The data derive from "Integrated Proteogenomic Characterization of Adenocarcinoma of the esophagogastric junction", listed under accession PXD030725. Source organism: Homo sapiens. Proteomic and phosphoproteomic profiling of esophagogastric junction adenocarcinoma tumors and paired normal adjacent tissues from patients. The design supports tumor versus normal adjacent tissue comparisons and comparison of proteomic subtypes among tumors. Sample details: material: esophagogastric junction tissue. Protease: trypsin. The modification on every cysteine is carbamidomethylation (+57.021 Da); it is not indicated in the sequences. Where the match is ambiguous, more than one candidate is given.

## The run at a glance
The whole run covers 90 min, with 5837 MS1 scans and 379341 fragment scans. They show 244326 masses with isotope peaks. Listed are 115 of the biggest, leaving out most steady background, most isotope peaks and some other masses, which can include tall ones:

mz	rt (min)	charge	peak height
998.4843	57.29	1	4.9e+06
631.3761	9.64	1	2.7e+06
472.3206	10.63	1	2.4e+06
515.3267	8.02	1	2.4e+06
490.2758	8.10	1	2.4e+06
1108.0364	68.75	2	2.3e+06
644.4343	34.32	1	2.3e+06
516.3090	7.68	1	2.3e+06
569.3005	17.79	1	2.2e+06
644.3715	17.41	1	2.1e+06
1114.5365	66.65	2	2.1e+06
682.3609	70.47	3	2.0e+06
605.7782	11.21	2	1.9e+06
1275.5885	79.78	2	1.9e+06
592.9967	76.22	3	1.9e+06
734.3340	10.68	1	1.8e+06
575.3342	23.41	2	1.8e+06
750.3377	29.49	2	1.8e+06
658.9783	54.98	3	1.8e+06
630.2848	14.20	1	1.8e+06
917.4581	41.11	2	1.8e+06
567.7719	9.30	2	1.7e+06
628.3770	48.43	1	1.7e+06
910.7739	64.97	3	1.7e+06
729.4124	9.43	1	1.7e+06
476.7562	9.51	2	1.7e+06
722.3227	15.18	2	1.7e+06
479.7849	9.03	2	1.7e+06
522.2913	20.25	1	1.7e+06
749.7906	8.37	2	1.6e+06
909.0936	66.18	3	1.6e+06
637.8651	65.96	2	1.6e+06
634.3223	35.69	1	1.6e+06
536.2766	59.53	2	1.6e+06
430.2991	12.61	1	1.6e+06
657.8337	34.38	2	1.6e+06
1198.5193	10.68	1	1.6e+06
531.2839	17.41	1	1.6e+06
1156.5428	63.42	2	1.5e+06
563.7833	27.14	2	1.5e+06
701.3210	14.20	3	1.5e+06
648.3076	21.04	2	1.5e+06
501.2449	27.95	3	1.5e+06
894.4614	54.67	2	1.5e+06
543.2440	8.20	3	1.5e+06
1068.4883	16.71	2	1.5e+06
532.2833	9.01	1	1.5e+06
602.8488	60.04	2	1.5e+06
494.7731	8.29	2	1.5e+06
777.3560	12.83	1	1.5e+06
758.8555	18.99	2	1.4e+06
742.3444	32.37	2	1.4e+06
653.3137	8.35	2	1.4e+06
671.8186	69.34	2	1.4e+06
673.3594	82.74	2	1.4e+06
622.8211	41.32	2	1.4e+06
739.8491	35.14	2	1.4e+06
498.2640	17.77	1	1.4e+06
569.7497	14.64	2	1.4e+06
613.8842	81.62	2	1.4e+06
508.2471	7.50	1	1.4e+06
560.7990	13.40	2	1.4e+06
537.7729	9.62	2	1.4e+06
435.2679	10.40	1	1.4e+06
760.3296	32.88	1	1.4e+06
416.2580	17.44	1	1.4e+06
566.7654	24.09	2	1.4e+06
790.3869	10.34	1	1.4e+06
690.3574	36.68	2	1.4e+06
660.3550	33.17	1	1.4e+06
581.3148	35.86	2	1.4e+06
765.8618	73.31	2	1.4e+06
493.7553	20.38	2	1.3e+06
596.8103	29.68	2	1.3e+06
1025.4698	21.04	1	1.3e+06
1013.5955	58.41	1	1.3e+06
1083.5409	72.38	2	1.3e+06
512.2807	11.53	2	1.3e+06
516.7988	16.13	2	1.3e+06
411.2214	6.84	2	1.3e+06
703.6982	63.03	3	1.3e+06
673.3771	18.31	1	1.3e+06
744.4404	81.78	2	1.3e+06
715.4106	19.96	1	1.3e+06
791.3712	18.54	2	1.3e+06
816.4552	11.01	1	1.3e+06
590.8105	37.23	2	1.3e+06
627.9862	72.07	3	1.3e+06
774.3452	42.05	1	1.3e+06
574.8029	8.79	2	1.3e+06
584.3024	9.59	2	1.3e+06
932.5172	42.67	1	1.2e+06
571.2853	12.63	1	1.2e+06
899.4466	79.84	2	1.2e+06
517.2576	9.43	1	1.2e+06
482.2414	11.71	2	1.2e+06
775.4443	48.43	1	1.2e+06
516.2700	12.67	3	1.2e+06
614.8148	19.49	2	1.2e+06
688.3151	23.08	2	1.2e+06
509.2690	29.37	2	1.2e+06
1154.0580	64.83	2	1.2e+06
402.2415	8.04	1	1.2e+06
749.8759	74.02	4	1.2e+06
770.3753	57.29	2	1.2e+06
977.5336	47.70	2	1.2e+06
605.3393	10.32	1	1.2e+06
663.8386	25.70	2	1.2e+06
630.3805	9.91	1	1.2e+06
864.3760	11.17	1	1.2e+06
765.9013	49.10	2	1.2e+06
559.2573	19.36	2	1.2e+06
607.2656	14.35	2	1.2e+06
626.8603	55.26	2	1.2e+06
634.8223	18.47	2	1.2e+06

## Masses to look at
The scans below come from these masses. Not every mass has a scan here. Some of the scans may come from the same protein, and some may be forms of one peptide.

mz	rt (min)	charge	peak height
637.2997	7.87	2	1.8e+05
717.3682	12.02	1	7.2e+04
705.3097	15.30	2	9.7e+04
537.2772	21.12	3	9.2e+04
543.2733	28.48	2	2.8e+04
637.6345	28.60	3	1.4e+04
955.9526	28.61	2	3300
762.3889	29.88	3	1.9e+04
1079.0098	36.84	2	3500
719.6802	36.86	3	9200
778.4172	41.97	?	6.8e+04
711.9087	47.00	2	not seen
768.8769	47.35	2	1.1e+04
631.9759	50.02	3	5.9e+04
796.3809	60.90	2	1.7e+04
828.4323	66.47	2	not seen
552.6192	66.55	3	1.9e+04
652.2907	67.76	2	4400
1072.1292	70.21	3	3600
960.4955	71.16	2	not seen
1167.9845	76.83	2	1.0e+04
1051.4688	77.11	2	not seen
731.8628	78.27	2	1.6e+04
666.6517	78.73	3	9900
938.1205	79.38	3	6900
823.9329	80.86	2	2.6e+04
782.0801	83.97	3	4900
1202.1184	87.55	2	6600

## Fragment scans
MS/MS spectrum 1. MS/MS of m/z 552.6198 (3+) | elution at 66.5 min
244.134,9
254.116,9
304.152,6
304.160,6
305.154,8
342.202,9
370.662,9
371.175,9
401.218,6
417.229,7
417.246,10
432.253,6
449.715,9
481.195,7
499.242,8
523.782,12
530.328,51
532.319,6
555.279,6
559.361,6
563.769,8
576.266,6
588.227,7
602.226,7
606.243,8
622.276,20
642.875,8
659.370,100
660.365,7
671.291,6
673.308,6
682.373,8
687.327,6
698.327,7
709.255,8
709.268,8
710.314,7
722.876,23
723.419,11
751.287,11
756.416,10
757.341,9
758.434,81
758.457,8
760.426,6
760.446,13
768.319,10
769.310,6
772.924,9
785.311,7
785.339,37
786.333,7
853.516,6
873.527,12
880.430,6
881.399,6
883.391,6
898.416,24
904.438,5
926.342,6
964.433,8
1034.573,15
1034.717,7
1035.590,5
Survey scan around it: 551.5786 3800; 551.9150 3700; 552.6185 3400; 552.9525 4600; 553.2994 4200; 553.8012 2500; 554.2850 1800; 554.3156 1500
Likeliest peptide: NPCHLYIVEILER - secure
Identified fragments: y2 = 304.160, int(IVE) = 342.202, y3 = 417.246, b7 2+ = 449.715, b8 2+ = 499.242, y4 = 530.328, b9 2+ = 563.769, b5 = 622.276, y10 2+ = 642.875, y5 = 659.370, int(PCHLY) = 671.291, y11 2+ = 722.876, a6 = 757.341, y6 = 758.434, b6-NH3 = 768.319, b6 = 785.339, y7-H2O = 853.516, b7-H2O = 880.430, b7-NH3 = 881.399, b7 = 898.416, y8 = 1034.573

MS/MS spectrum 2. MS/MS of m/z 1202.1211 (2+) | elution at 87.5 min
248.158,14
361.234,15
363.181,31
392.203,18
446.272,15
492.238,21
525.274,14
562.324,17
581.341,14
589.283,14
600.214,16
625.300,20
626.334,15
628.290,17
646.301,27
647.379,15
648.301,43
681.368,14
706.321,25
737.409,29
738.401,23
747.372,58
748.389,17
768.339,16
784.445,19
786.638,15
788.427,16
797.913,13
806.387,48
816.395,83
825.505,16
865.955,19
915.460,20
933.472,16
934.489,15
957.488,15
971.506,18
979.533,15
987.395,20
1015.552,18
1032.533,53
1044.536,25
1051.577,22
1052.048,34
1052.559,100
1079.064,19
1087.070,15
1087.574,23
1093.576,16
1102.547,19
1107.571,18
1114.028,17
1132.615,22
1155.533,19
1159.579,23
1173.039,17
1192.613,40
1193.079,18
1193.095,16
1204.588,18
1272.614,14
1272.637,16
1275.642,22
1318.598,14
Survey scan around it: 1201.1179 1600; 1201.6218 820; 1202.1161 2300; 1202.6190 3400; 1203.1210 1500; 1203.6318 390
Likeliest peptide: DLQQYVSVVVLDEVGLAEDSPK - probable
Identified fragments: y6-H2O = 628.290, y6 = 646.301, b5 = 648.301, b6 = 747.372, y8 = 816.395, y9 = 915.460, b8 = 933.472, b9 = 1032.533, y10 = 1044.536, y20-H2O 2+ = 1079.064, p-H2O 2+ = 1193.095, y12 = 1272.637

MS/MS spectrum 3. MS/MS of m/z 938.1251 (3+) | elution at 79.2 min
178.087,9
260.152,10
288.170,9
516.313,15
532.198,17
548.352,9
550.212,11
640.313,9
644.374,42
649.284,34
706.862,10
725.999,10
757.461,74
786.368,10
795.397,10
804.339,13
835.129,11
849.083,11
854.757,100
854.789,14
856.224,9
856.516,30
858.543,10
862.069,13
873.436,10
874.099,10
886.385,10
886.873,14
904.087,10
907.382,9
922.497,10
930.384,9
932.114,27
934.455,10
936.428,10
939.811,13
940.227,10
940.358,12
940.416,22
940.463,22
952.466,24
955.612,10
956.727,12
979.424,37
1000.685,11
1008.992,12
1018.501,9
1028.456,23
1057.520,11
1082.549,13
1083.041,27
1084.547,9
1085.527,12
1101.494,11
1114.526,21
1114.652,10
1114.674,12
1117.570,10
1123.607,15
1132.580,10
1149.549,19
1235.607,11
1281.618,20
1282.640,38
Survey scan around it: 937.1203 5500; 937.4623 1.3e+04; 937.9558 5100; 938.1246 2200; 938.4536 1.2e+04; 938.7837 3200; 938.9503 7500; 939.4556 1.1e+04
Likeliest peptide: YSPSDVFIGYHSDACASVVLQVIER - probable
Identified fragments: y4 = 516.313, b5-H2O = 532.198, b5 = 550.212, y5 = 644.374, b6 = 649.284, y6 = 757.461, y23 3+ = 854.757, y7 = 856.516, p-H2O 3+ = 932.114, y17 2+ = 952.466, y8 = 955.612, b19 2+ = 1028.456, y19 2+ = 1082.549, y19 2+ iso1 = 1083.041, y23 2+ = 1281.618

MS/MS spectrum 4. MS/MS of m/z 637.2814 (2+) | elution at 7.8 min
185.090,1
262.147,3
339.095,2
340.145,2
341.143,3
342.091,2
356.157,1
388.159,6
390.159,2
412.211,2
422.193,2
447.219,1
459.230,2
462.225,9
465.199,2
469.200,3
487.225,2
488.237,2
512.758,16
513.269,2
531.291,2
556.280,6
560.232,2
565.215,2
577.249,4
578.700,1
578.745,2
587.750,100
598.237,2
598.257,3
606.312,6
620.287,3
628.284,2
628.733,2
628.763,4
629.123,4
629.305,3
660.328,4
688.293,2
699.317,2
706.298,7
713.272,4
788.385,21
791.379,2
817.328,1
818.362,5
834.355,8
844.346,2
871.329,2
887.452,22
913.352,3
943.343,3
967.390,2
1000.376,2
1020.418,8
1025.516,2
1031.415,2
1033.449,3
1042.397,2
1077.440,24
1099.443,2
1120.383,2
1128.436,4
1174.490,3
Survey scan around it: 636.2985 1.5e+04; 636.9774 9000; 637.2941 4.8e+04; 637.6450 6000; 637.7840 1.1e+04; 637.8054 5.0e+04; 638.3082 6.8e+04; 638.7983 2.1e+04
Likeliest peptide: VPGGEQEDAESR - secure
Identified fragments: y2 = 262.147, int(PGGE) = 341.143, y4 = 462.225, int(PGGEQ) = 469.200, y5-NH3 = 560.232, y5 = 577.249, y11-H2O 2+ = 578.745, y11 2+ = 587.750, p-H2O 2+ = 628.284, p-NH3 2+ = 628.763, y6-H2O = 688.293, y6 = 706.298, y7-NH3 = 817.328, y7 = 834.355, y9 = 1020.418, y10 = 1077.440, b11 = 1099.443, y11 = 1174.490
Probably mixed in: YSHVQEVQER/2 at m/z 637.80, with b3 = 388.159, b4 = 487.225, y5 = 660.328, y6 = 788.385, y7 = 887.452

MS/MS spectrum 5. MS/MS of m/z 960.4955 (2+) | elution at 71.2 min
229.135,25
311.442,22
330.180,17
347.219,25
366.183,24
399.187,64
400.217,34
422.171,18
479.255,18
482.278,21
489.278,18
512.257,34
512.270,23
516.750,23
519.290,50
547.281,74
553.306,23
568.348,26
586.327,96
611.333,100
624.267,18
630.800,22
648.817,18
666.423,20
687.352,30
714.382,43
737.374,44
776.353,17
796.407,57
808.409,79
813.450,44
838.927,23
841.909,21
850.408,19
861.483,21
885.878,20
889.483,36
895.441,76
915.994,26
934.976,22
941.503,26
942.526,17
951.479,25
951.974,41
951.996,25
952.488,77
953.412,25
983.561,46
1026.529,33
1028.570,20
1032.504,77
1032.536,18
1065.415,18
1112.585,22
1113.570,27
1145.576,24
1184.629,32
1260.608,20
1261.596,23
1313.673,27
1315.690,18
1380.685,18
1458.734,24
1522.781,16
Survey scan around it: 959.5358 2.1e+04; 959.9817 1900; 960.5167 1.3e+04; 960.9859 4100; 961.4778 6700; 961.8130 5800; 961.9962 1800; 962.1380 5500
Likeliest peptide: LSQAFIDLHSAGNMLFR - secure
Identified fragments: b4 = 400.217, int(IDLH) = 479.255, y9 2+ = 516.750, a5 = 519.290, b5 = 547.281, y11 2+ = 630.800, y12 2+ = 687.352, y6 = 737.374, y14 2+ = 796.407, y7 = 808.409, y8 = 895.441, p-H2O 2+ = 951.479, p-NH3 2+ = 951.974, y9 = 1032.504, b10 = 1112.585, y10 = 1145.576, y11 = 1260.608

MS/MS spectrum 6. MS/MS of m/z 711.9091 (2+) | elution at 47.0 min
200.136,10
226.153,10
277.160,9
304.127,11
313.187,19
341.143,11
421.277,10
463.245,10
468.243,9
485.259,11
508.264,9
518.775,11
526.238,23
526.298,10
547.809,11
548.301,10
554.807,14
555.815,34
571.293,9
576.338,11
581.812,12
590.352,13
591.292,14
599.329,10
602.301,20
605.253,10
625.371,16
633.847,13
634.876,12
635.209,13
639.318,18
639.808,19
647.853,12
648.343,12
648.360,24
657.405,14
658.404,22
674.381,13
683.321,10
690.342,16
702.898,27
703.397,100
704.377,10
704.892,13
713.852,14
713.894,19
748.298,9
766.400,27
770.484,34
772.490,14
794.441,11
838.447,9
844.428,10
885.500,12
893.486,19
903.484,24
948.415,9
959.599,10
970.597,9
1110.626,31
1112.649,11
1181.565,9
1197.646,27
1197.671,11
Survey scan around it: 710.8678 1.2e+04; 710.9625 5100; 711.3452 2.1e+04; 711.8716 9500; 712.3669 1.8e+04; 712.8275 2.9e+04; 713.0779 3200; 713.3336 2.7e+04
Likeliest peptide: KPSPQDIAQAVLR - secure
Identified fragments: b2 = 226.153, b3 = 313.187, int(PQD) = 341.143, b10 2+ = 518.775, y10 2+ = 555.815, y11 2+ = 599.329, y12 2+ = 647.853, y6 = 657.405, p-H2O 2+ = 702.898, p-NH3 2+ = 703.397, b7 = 766.400, y7 = 770.484, y8 = 885.500, y10 = 1110.626, y11 = 1197.646

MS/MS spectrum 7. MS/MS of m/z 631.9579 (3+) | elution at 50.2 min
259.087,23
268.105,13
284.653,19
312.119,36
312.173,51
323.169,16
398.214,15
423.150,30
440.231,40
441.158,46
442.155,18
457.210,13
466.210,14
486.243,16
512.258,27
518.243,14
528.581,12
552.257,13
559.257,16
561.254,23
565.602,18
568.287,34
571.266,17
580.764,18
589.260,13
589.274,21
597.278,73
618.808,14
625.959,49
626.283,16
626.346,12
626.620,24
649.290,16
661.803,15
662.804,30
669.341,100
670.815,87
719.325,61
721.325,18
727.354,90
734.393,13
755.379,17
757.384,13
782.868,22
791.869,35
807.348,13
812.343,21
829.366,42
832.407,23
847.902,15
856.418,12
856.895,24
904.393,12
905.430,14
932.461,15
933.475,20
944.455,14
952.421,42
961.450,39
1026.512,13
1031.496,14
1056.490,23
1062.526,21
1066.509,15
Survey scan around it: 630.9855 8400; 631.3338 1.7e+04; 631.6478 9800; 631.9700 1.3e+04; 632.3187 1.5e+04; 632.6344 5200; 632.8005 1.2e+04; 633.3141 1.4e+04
Likeliest peptide: [Gln->pyro-Glu]-QAEELFHNLCTQQHR - secure
Identified fragments: y4 2+ = 284.653, b3 = 312.119, y2 = 312.173, int(LFH) = 398.214, b4-H2O = 423.150, y3 = 440.231, b4 = 441.158, int(LFHN) = 512.258, y4 = 568.287, y13 3+ = 571.266, y9 2+ = 597.278, p-H2O 3+ = 625.959, p-NH3 3+ = 626.283, p-NH3 3+ iso1 = 626.620, y10-H2O 2+ = 661.803, y5 = 669.341, y10 2+ = 670.815, y11 2+ = 727.354, y12-H2O 2+ = 782.868, y12 2+ = 791.869, y6-NH3 = 812.343, y6 = 829.366, y13-NH3 2+ = 847.902, y13 2+ = 856.418, b8 = 952.421, y8 = 1056.490

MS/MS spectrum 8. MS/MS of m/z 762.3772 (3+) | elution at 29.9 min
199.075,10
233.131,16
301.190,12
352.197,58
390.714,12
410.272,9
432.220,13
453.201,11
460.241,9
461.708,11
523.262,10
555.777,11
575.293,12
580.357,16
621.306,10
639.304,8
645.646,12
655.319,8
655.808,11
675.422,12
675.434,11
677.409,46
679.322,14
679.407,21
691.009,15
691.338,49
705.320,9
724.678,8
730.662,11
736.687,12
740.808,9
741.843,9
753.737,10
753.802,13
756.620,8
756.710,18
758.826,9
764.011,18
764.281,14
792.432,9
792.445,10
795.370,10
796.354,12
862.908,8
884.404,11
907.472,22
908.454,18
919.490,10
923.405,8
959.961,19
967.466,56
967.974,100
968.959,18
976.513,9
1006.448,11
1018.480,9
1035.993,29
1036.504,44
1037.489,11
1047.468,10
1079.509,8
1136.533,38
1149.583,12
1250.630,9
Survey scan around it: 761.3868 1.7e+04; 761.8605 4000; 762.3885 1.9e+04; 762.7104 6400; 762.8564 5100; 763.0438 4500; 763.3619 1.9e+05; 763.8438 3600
Likeliest peptide: TLHPLLEDGCIEDDPAPHKK - secure
Identified fragments: b3 = 352.197, b8 2+ = 460.241, y10 2+ = 575.293, y5 = 580.357, y11 2+ = 655.319, b6 = 675.422, y6 = 677.409, p-NH3 3+ = 756.710, y7 = 792.432, y8 = 907.472, b8 = 919.490, y17 2+ = 967.466, y17 2+ iso1 = 967.974, b9 = 976.513, y9-H2O = 1018.480, y18 2+ = 1035.993, y9 = 1036.504, b10 = 1136.533, y10 = 1149.583

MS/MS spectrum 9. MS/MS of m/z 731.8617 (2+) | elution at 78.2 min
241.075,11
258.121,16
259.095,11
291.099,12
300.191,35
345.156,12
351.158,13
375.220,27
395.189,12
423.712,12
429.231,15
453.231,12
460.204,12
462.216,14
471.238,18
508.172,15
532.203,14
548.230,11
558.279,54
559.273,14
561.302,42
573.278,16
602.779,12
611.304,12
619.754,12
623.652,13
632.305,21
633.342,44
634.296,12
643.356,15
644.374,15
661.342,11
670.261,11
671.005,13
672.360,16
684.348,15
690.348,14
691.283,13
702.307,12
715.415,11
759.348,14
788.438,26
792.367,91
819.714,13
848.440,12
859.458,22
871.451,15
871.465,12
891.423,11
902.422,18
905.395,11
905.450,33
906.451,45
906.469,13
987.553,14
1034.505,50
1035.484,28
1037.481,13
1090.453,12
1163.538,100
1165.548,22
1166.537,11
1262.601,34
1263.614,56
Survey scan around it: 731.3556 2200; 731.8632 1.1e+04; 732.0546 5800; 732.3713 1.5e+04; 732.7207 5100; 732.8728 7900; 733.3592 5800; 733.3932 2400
Likeliest peptide: SIVEELCAWVEK - secure
Identified fragments: b3 = 300.191, int(LCA) = 345.156, y3 = 375.220, b4 = 429.231, y7 2+ = 453.231, int(EELC) = 532.203, b5 = 558.279, y4 = 561.302, y9-H2O 2+ = 573.278, y6 = 792.367, b8 = 902.422, y7 = 905.450, y8 = 1034.505, y9 = 1163.538, y10 = 1262.601

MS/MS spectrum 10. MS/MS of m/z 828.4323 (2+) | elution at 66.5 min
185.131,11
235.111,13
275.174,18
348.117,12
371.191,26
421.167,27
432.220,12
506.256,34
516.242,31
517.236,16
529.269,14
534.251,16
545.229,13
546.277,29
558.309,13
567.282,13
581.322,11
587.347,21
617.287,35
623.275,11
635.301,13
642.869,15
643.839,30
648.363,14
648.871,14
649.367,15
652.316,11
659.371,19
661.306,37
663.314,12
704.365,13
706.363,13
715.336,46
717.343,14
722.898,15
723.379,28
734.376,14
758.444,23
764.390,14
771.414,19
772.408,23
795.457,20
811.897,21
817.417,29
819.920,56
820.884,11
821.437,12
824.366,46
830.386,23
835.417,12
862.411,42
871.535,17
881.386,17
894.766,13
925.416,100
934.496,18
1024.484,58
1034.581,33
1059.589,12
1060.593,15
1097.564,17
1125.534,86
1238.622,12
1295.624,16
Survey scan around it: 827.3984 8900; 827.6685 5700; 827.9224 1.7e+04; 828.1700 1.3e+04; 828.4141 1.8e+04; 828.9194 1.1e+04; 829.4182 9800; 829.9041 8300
Same neutral mass as scan 1, in a different charge state and at about the same time. Recurring here: that scan's y5, y6, y8 and y10 2+.
Likeliest peptide: NPCHLYIVEILER - probable
Identified fragments: y10 2+ = 642.869, y5 = 659.371, y11 2+ = 722.898, y6 = 758.444, y12 2+ = 771.414, p-NH3 2+ = 819.920, y7 = 871.535, b7-NH3 = 881.386, y8 = 1034.581

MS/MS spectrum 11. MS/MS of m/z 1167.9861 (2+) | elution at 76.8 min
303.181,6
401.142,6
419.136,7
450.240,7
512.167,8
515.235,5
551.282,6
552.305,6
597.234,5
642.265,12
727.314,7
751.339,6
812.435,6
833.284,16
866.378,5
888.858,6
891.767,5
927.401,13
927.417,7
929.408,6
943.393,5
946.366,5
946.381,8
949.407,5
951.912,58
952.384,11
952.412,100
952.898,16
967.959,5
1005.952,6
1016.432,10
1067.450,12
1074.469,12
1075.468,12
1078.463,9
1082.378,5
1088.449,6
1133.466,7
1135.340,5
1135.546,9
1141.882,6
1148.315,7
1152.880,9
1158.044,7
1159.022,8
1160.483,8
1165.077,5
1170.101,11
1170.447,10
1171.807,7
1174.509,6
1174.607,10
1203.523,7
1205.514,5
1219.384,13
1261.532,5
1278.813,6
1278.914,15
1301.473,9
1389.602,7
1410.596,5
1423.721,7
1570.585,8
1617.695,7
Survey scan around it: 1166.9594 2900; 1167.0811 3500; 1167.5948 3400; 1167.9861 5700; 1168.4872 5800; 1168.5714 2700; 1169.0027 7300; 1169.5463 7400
Likeliest peptide: SDTEPGMDLWEFCSETFQR - secure
Identified fragments: y2 = 303.181, y3 = 450.240, b8 = 833.284, y13-NH3 2+ = 866.378, y7 = 927.401, y15-NH3 2+ = 943.393, b9 = 946.381, y15 2+ = 951.912, y15 2+ iso1 = 952.412, y16 2+ = 1016.432, y8 = 1074.469, y8 iso1 = 1075.468, y9 = 1203.523, y10 = 1389.602, y12 = 1617.695

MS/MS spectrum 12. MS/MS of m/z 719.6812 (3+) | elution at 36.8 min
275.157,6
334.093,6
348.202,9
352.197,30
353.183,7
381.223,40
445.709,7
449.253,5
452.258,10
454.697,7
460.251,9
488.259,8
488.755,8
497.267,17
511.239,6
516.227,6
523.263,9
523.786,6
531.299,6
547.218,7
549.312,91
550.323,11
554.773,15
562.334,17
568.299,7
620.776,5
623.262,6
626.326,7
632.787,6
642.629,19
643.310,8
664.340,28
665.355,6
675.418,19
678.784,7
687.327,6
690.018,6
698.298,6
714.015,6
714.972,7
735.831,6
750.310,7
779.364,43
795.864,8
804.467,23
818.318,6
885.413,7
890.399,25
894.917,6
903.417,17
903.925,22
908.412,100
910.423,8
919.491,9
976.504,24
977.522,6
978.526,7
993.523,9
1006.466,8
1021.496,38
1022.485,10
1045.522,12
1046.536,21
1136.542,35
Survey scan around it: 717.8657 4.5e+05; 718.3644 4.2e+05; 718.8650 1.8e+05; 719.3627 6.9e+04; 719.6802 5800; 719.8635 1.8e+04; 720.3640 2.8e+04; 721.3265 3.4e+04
Against scan 8, the neutral mass is about 128.09 Da lighter. Recurring here: scan 8's b3, b6, b8, b8 2+, b9 and b10. Moved by the same mass: that scan's y5 to 452.258 (y4 here), y6 to 549.312 (y5 here), y7 to 664.340 (y6 here), y9 to 908.412 (y8 here), y10 to 1021.496 (y9 here).
Likeliest peptide: TLHPLLEDGCIEDDPAPHK - secure
Identified fragments: y5 2+ = 275.157, int(LHP) = 348.202, b3 = 352.197, y3 = 381.223, y8-H2O 2+ = 445.709, b4 = 449.253, y4 = 452.258, b8 2+ = 460.251, b9 2+ = 488.755, y5 = 549.312, b5 = 562.334, int(PLLED) = 568.299, y6 = 664.340, b6 = 675.418, p-NH3 3+ = 714.015, y7 = 779.364, b14-H2O 2+ = 795.864, b7 = 804.467, y8-H2O = 890.399, y16-NH3 2+ = 894.917, y16 2+ = 903.417, y16 2+ iso1 = 903.925, y8 = 908.412, b8 = 919.491, b9 = 976.504, y9 = 1021.496, b10 = 1136.542

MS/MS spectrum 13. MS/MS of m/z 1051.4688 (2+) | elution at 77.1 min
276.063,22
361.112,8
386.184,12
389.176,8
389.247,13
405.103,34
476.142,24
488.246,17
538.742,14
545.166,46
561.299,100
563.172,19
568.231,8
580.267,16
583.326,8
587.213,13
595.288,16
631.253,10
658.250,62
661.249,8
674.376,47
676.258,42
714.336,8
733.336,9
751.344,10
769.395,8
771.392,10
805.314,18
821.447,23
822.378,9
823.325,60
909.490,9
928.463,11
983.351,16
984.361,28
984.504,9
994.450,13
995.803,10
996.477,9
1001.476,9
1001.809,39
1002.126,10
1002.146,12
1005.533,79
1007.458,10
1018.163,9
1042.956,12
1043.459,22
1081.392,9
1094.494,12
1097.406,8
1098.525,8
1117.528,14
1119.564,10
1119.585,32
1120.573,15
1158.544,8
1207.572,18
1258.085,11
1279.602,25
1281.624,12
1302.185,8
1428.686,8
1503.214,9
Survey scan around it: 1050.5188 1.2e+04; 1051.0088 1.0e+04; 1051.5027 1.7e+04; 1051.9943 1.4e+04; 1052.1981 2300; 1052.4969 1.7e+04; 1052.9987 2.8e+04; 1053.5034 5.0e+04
Likeliest peptide: DCEASLFCNPSFIGDTLR - secure
Identified fragments: b2 = 276.063, y3 = 389.247, b3 = 405.103, b4 = 476.142, b5-H2O = 545.166, y5 = 561.299, b5 = 563.172, b6-H2O = 658.250, y6 = 674.376, b6 = 676.258, b7-H2O = 805.314, y7 = 821.447, b7 = 823.325, b8 = 983.351, y9 = 1005.533, p-NH3 2+ = 1042.956, p-NH3 2+ iso1 = 1043.459, b9 = 1097.406, y10 = 1119.585, y11 = 1279.602

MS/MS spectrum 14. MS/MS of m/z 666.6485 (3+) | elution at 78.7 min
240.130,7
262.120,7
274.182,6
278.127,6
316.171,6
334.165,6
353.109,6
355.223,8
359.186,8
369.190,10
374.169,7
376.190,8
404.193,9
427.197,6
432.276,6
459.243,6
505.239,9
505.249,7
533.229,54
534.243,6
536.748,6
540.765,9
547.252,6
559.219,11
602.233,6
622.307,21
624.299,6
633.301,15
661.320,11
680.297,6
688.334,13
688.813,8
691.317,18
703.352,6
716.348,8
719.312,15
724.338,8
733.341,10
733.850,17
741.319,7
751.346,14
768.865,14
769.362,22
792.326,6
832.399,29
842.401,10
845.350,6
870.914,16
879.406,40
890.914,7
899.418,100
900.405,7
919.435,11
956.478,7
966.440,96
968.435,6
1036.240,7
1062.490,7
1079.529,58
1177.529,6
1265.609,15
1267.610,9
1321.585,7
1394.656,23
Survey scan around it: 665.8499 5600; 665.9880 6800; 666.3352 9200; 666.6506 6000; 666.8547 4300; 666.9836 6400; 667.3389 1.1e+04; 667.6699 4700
Likeliest peptide: SLGGFAAEWLSQEYFHR - secure
Identified fragments: b3-H2O = 240.130, int(GGF) = 262.120, y3 = 459.243, y4 = 622.307, y9-H2O 2+ = 624.299, y9 2+ = 633.301, y10-H2O 2+ = 688.813, y11-H2O 2+ = 724.338, b8 = 733.341, y5 = 751.346, y12 2+ = 768.865, y12 2+ iso1 = 769.362, y13 2+ = 842.401, y14 2+ = 870.914, y6 = 879.406, y15-NH3 2+ = 890.914, y15 2+ = 899.418, b9 = 919.435, y7 = 966.440, y8-NH3 = 1062.490, y8 = 1079.529, y9 = 1265.609, y10 = 1394.656

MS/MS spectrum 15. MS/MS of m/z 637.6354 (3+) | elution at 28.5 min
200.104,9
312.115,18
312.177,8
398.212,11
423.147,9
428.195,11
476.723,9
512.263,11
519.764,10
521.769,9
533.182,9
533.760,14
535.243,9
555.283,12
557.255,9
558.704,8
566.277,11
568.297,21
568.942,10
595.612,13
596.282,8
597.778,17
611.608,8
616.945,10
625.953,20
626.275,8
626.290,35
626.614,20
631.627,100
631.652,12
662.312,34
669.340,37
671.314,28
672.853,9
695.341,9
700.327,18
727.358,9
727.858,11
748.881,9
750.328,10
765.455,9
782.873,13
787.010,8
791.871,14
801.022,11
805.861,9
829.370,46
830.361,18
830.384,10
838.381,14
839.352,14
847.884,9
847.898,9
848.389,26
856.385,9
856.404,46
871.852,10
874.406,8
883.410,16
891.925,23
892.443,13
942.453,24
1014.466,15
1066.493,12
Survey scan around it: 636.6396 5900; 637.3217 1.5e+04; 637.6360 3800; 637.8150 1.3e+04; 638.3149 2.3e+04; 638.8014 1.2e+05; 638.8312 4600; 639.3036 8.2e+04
Relative to scan 7, the neutral mass is about 17.03 Da heavier. Recurring here: scan 7's y2, y4, y5, y6, y11 2+, y12 2+ and y13 2+.
Likeliest peptide: QAEELFHNLCTQQHR - secure
Identified fragments: b2 = 200.104, b3-NH3 = 312.115, y2 = 312.177, b7 2+ = 428.195, int(LFHN) = 512.263, y4 = 568.297, p-H2O 3+ = 631.627, y10-NH3 2+ = 662.312, y5 = 669.340, b6-H2O = 700.327, y11 2+ = 727.358, y11 2+ iso1 = 727.858, y12-H2O 2+ = 782.873, y12 2+ = 791.871, y6 = 829.370, b7-NH3 = 838.381, y13-NH3 2+ = 847.884, y13 2+ = 856.404, y14-NH3 2+ = 883.410, y14 2+ = 891.925, y7 = 942.453

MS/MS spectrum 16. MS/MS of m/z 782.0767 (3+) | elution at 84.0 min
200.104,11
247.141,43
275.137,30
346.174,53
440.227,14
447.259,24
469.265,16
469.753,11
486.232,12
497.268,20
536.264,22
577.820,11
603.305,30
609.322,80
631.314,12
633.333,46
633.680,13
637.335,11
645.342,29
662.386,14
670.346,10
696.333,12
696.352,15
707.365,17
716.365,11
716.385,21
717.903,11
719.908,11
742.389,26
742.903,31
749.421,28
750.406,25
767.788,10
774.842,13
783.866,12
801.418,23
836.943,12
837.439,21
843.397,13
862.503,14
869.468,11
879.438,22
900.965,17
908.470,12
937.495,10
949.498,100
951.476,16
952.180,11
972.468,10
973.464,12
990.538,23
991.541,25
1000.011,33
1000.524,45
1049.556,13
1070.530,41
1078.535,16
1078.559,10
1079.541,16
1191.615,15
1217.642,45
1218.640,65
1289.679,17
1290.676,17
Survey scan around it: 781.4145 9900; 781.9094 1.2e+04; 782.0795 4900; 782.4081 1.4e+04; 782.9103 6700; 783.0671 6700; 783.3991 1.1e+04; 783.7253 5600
Likeliest peptide: VFVTPQAPLEAIQAYLAGHYR - secure
Identified fragments: b2 = 247.141, y7 2+ = 440.227, b4 = 447.259, y5 = 603.305, y12 2+ = 696.352, y6 = 716.385, y14 2+ = 801.418, y15 2+ = 836.943, y15 2+ iso1 = 837.439, y7 = 879.438, y16 2+ = 900.965, y17 2+ = 949.498, y18 2+ = 1000.011, y19 2+ = 1049.556, y9 = 1078.535, y9 iso1 = 1079.541, y10 = 1191.615

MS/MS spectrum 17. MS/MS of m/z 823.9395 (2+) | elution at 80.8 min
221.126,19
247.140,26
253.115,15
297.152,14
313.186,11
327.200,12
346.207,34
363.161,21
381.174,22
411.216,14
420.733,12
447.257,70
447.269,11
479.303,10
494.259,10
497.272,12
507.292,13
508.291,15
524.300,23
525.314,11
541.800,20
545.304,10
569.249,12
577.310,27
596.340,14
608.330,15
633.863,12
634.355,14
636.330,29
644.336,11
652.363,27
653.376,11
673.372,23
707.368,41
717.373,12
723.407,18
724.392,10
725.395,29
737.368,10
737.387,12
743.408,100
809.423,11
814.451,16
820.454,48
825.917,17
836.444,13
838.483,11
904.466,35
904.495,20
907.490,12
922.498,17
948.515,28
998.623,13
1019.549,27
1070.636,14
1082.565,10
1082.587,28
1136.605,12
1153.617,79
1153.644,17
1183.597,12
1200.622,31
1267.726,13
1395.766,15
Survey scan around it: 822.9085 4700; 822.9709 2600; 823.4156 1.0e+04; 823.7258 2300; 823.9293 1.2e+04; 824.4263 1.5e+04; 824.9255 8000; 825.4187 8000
Against scan 16, the neutral mass is about 697.34 Da lighter. Recurring here: that scan's b2 and b4. Shifted by that mass: scan 16's y10 to 494.259 (y4 here).
Likeliest peptide: VFVTPQAPLEAIQAY - secure
Identified fragments: b2 = 247.140, y2 = 253.115, int(PQA) = 297.152, int(AIQ) = 313.186, b3 = 346.207, y3-H2O = 363.161, y3 = 381.174, b4 = 447.257, y4 = 494.259, int(PQAPL) = 507.292, int(PLEAI) = 524.300, int(PQAPLE) = 636.330, int(PLEAIQ) = 652.363, b7-H2O = 725.395, b7 = 743.408, y8 = 904.466, b10 = 1082.587, b11-NH3 = 1136.605, b11 = 1153.617, y11-NH3 = 1183.597, y11 = 1200.622

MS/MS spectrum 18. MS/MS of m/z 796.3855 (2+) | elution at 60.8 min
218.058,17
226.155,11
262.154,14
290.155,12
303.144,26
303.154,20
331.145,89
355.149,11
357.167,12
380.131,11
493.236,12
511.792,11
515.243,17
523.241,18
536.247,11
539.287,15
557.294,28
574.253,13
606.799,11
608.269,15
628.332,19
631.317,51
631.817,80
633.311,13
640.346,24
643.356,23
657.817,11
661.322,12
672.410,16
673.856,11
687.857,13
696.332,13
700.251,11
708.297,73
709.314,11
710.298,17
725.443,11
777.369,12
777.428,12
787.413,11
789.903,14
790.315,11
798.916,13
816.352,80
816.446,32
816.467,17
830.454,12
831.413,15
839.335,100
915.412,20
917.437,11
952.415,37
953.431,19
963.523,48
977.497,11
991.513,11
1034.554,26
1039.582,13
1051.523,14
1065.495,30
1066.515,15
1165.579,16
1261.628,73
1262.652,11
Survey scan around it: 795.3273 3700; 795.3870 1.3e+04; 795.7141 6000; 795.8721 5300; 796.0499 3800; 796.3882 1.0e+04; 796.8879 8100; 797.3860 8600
Likeliest peptide: CGIPVIIMGETGCGK - probable
Identified fragments: b2 = 218.058, a3 = 303.144, b3 = 331.145, y12 2+ = 631.317, b6 = 640.346, y13 2+ = 687.857, y7 = 708.297, y8 = 839.335, y9 = 952.415, y10 = 1065.495, y12 = 1261.628

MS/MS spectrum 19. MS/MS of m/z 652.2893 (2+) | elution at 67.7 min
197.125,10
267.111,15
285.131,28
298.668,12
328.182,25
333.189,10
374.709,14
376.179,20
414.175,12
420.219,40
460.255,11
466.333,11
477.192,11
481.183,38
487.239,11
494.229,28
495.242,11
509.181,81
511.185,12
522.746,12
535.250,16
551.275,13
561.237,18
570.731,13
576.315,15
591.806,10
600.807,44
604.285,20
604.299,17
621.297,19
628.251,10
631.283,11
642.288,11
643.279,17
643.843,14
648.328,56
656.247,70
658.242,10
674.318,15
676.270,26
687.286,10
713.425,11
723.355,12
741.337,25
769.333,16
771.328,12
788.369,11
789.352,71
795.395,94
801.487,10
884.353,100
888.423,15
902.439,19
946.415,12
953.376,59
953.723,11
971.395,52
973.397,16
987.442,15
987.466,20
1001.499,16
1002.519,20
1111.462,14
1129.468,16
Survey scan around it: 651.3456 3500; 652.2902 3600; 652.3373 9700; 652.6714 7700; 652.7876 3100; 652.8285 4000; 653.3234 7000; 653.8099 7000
Likeliest peptide: [Gln->pyro-Glu]-QMEHFLDSWK - secure
Identified fragments: int(HF) = 285.131, y2 = 333.189, int(EHF) = 414.175, y3 = 420.219, b8-H2O 2+ = 477.192, a4 = 481.183, b4 = 509.181, y8-NH3 2+ = 522.746, y4 = 535.250, b9-NH3 2+ = 570.731, a5 = 628.251, p-H2O 2+ = 643.279, y5 = 648.328, b5 = 656.247, a6 = 741.337, b6 = 769.333, y6 = 795.395, b7 = 884.353, b8-H2O = 953.376, b8 = 971.395

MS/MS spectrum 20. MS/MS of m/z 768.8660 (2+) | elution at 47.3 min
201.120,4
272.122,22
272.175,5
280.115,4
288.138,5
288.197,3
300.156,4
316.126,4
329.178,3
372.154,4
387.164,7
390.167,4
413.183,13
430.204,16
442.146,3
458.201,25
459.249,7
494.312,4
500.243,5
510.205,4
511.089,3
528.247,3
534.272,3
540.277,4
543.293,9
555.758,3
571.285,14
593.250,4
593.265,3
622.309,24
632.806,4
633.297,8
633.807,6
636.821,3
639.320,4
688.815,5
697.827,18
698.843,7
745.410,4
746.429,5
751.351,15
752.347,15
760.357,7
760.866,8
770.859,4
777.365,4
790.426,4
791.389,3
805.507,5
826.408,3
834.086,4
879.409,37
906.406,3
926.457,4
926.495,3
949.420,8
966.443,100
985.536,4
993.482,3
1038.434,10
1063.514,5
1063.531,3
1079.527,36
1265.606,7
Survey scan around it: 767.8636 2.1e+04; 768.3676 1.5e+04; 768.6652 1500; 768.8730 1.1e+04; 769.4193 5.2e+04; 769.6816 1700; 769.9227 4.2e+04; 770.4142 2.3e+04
Compared with scan 14, the neutral mass is about 461.21 Da lighter. Recurring here: that scan's y3, y4, y5, y6, y7, y8, y9 and y9 2+.
Likeliest peptide: AAEWLSQEYFHR - secure
Identified fragments: b3 = 272.122, int(EW) = 316.126, int(AEW) = 387.164, a4 = 430.204, b4 = 458.201, y3 = 459.249, a5 = 543.293, b5 = 571.285, y4 = 622.309, y9 2+ = 633.297, y10-H2O 2+ = 688.815, y10 2+ = 697.827, y5 = 751.351, p-NH3 2+ = 760.357, y6 = 879.409, y7-NH3 = 949.420, y7 = 966.443, y8 = 1079.527, y9 = 1265.606

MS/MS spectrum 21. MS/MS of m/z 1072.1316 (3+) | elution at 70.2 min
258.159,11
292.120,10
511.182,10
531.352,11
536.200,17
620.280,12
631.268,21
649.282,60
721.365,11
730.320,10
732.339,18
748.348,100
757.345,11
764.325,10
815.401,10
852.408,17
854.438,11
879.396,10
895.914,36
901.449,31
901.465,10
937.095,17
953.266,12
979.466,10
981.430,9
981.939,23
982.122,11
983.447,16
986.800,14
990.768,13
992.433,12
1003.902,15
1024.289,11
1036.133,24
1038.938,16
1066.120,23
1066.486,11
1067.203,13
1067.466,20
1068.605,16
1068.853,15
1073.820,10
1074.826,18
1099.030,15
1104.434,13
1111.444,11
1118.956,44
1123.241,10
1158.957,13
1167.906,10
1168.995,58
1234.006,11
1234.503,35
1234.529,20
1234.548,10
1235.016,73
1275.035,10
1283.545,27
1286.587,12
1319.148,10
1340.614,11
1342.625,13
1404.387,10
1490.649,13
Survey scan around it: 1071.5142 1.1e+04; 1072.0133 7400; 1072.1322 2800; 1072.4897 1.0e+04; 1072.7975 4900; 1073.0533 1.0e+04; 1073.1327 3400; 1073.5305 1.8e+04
Likeliest peptide: EDYQLVMVCDGDWEHCYLPSAFSQHK - probable
Identified fragments: b4 = 536.200, b5-H2O = 631.268, b5 = 649.282, b6 = 748.348, b7 = 879.396, y8 = 901.449, y16 2+ = 981.430, y24 3+ = 990.768, y17 2+ = 1038.938, p-H2O 3+ = 1066.120, y18 2+ = 1118.956, y20 2+ = 1234.006, y21-NH3 2+ = 1275.035, y21 2+ = 1283.545

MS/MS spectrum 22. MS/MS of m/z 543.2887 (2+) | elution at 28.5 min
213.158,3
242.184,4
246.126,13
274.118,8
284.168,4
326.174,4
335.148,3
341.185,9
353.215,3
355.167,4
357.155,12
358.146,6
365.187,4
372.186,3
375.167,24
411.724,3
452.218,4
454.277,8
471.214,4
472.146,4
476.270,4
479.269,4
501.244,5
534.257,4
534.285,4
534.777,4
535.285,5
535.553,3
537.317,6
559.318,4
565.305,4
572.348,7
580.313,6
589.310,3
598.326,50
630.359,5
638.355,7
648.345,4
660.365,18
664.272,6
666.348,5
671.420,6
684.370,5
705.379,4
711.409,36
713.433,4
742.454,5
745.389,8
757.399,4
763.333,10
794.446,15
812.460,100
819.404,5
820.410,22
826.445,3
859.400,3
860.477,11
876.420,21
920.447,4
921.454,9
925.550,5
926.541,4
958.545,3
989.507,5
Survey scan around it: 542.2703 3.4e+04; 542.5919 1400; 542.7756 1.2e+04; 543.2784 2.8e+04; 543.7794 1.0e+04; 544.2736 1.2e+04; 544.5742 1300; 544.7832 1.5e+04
Likeliest peptide: CLTLGSLGHK - secure
Identified fragments: a2 = 246.126, b2 = 274.118, y2 = 284.168, y3 = 341.185, b3-H2O = 357.155, b3 = 375.167, y4 = 454.277, p-H2O 2+ = 534.285, p-NH3 2+ = 534.777, y6-H2O = 580.313, y6 = 598.326, y7 = 711.409, b7 = 745.389, y8-H2O = 794.446, y8 = 812.460, b9-H2O = 921.454, y9 = 925.550

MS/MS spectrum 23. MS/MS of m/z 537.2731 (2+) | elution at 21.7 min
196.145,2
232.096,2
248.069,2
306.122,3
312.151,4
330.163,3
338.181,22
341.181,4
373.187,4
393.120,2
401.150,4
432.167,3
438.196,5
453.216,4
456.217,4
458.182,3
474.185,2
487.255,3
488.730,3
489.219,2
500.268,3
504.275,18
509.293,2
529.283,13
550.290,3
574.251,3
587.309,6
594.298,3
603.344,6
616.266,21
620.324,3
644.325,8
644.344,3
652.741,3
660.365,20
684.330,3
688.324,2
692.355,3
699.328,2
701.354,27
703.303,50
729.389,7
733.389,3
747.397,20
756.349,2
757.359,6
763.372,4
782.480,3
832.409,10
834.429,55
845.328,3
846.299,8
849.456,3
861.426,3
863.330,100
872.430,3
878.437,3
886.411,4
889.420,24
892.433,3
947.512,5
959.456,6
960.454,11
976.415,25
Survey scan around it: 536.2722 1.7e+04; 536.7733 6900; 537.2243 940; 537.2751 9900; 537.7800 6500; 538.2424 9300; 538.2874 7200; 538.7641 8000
Likeliest peptide: LAGMGGSPVER - probable
Identified fragments: b4 = 373.187, y5 = 587.309, y6 = 644.344, y7-NH3 = 684.330, y7 = 701.354, y8 = 832.409, y9 = 889.420, y10 = 960.454

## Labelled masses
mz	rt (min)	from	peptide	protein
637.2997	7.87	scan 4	VPGGEQEDAESR	RNF213
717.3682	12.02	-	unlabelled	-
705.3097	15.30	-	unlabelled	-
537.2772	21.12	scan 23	LAGMGGSPVER	RNF213
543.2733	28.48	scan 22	CLTLGSLGHK	RNF213
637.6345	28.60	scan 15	QAEELFHNLCTQQHR	RNF213
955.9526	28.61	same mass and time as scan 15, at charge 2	QAEELFHNLCTQQHR	RNF213
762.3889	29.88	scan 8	TLHPLLEDGCIEDDPAPHKK	RNF213
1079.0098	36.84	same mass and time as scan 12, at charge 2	TLHPLLEDGCIEDDPAPHK	RNF213
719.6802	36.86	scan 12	TLHPLLEDGCIEDDPAPHK	RNF213
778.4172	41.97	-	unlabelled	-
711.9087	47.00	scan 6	KPSPQDIAQAVLR	RNF213
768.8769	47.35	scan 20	AAEWLSQEYFHR	RNF213
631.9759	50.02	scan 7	[Gln->pyro-Glu]-QAEELFHNLCTQQHR	RNF213
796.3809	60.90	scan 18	CGIPVIIMGETGCGK	RNF213
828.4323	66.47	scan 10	NPCHLYIVEILER	RNF213
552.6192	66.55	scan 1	NPCHLYIVEILER	RNF213
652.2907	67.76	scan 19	[Gln->pyro-Glu]-QMEHFLDSWK	RNF213
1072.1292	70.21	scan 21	EDYQLVMVCDGDWEHCYLPSAFSQHK	RNF213
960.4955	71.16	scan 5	LSQAFIDLHSAGNMLFR	RNF213
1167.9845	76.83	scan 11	SDTEPGMDLWEFCSETFQR	RNF213
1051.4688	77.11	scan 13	DCEASLFCNPSFIGDTLR	RNF213
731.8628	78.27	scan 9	SIVEELCAWVEK	RNF213
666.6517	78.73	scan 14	SLGGFAAEWLSQEYFHR	RNF213
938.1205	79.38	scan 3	YSPSDVFIGYHSDACASVVLQVIER	RNF213
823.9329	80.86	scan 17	VFVTPQAPLEAIQAY	RNF213
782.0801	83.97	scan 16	VFVTPQAPLEAIQAYLAGHYR	RNF213
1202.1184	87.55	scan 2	DLQQYVSVVVLDEVGLAEDSPK	RNF213

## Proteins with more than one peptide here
- Scans 1, 2, 3, 4, 5, 6, 7, 8, 9, 10, 11, 12, 13, 14, 15, 16, 17, 18, 19, 20, 21, 22 and 23: 21 peptides of E3 ubiquitin-protein ligase RNF213 (RNF213, Q63HN8). These scans cover residues 1619-1635, 1679-1688, 1809-1819, 1881-1890, 1907-1968, 2090-2102, 2148-2166, 2228-2245, 2412-2426, 2833-2854, 2859-2878, 2973-2985, 3029-3040, 3186-3197, 3212-3236 and 3274-3290 of its 5207 residues.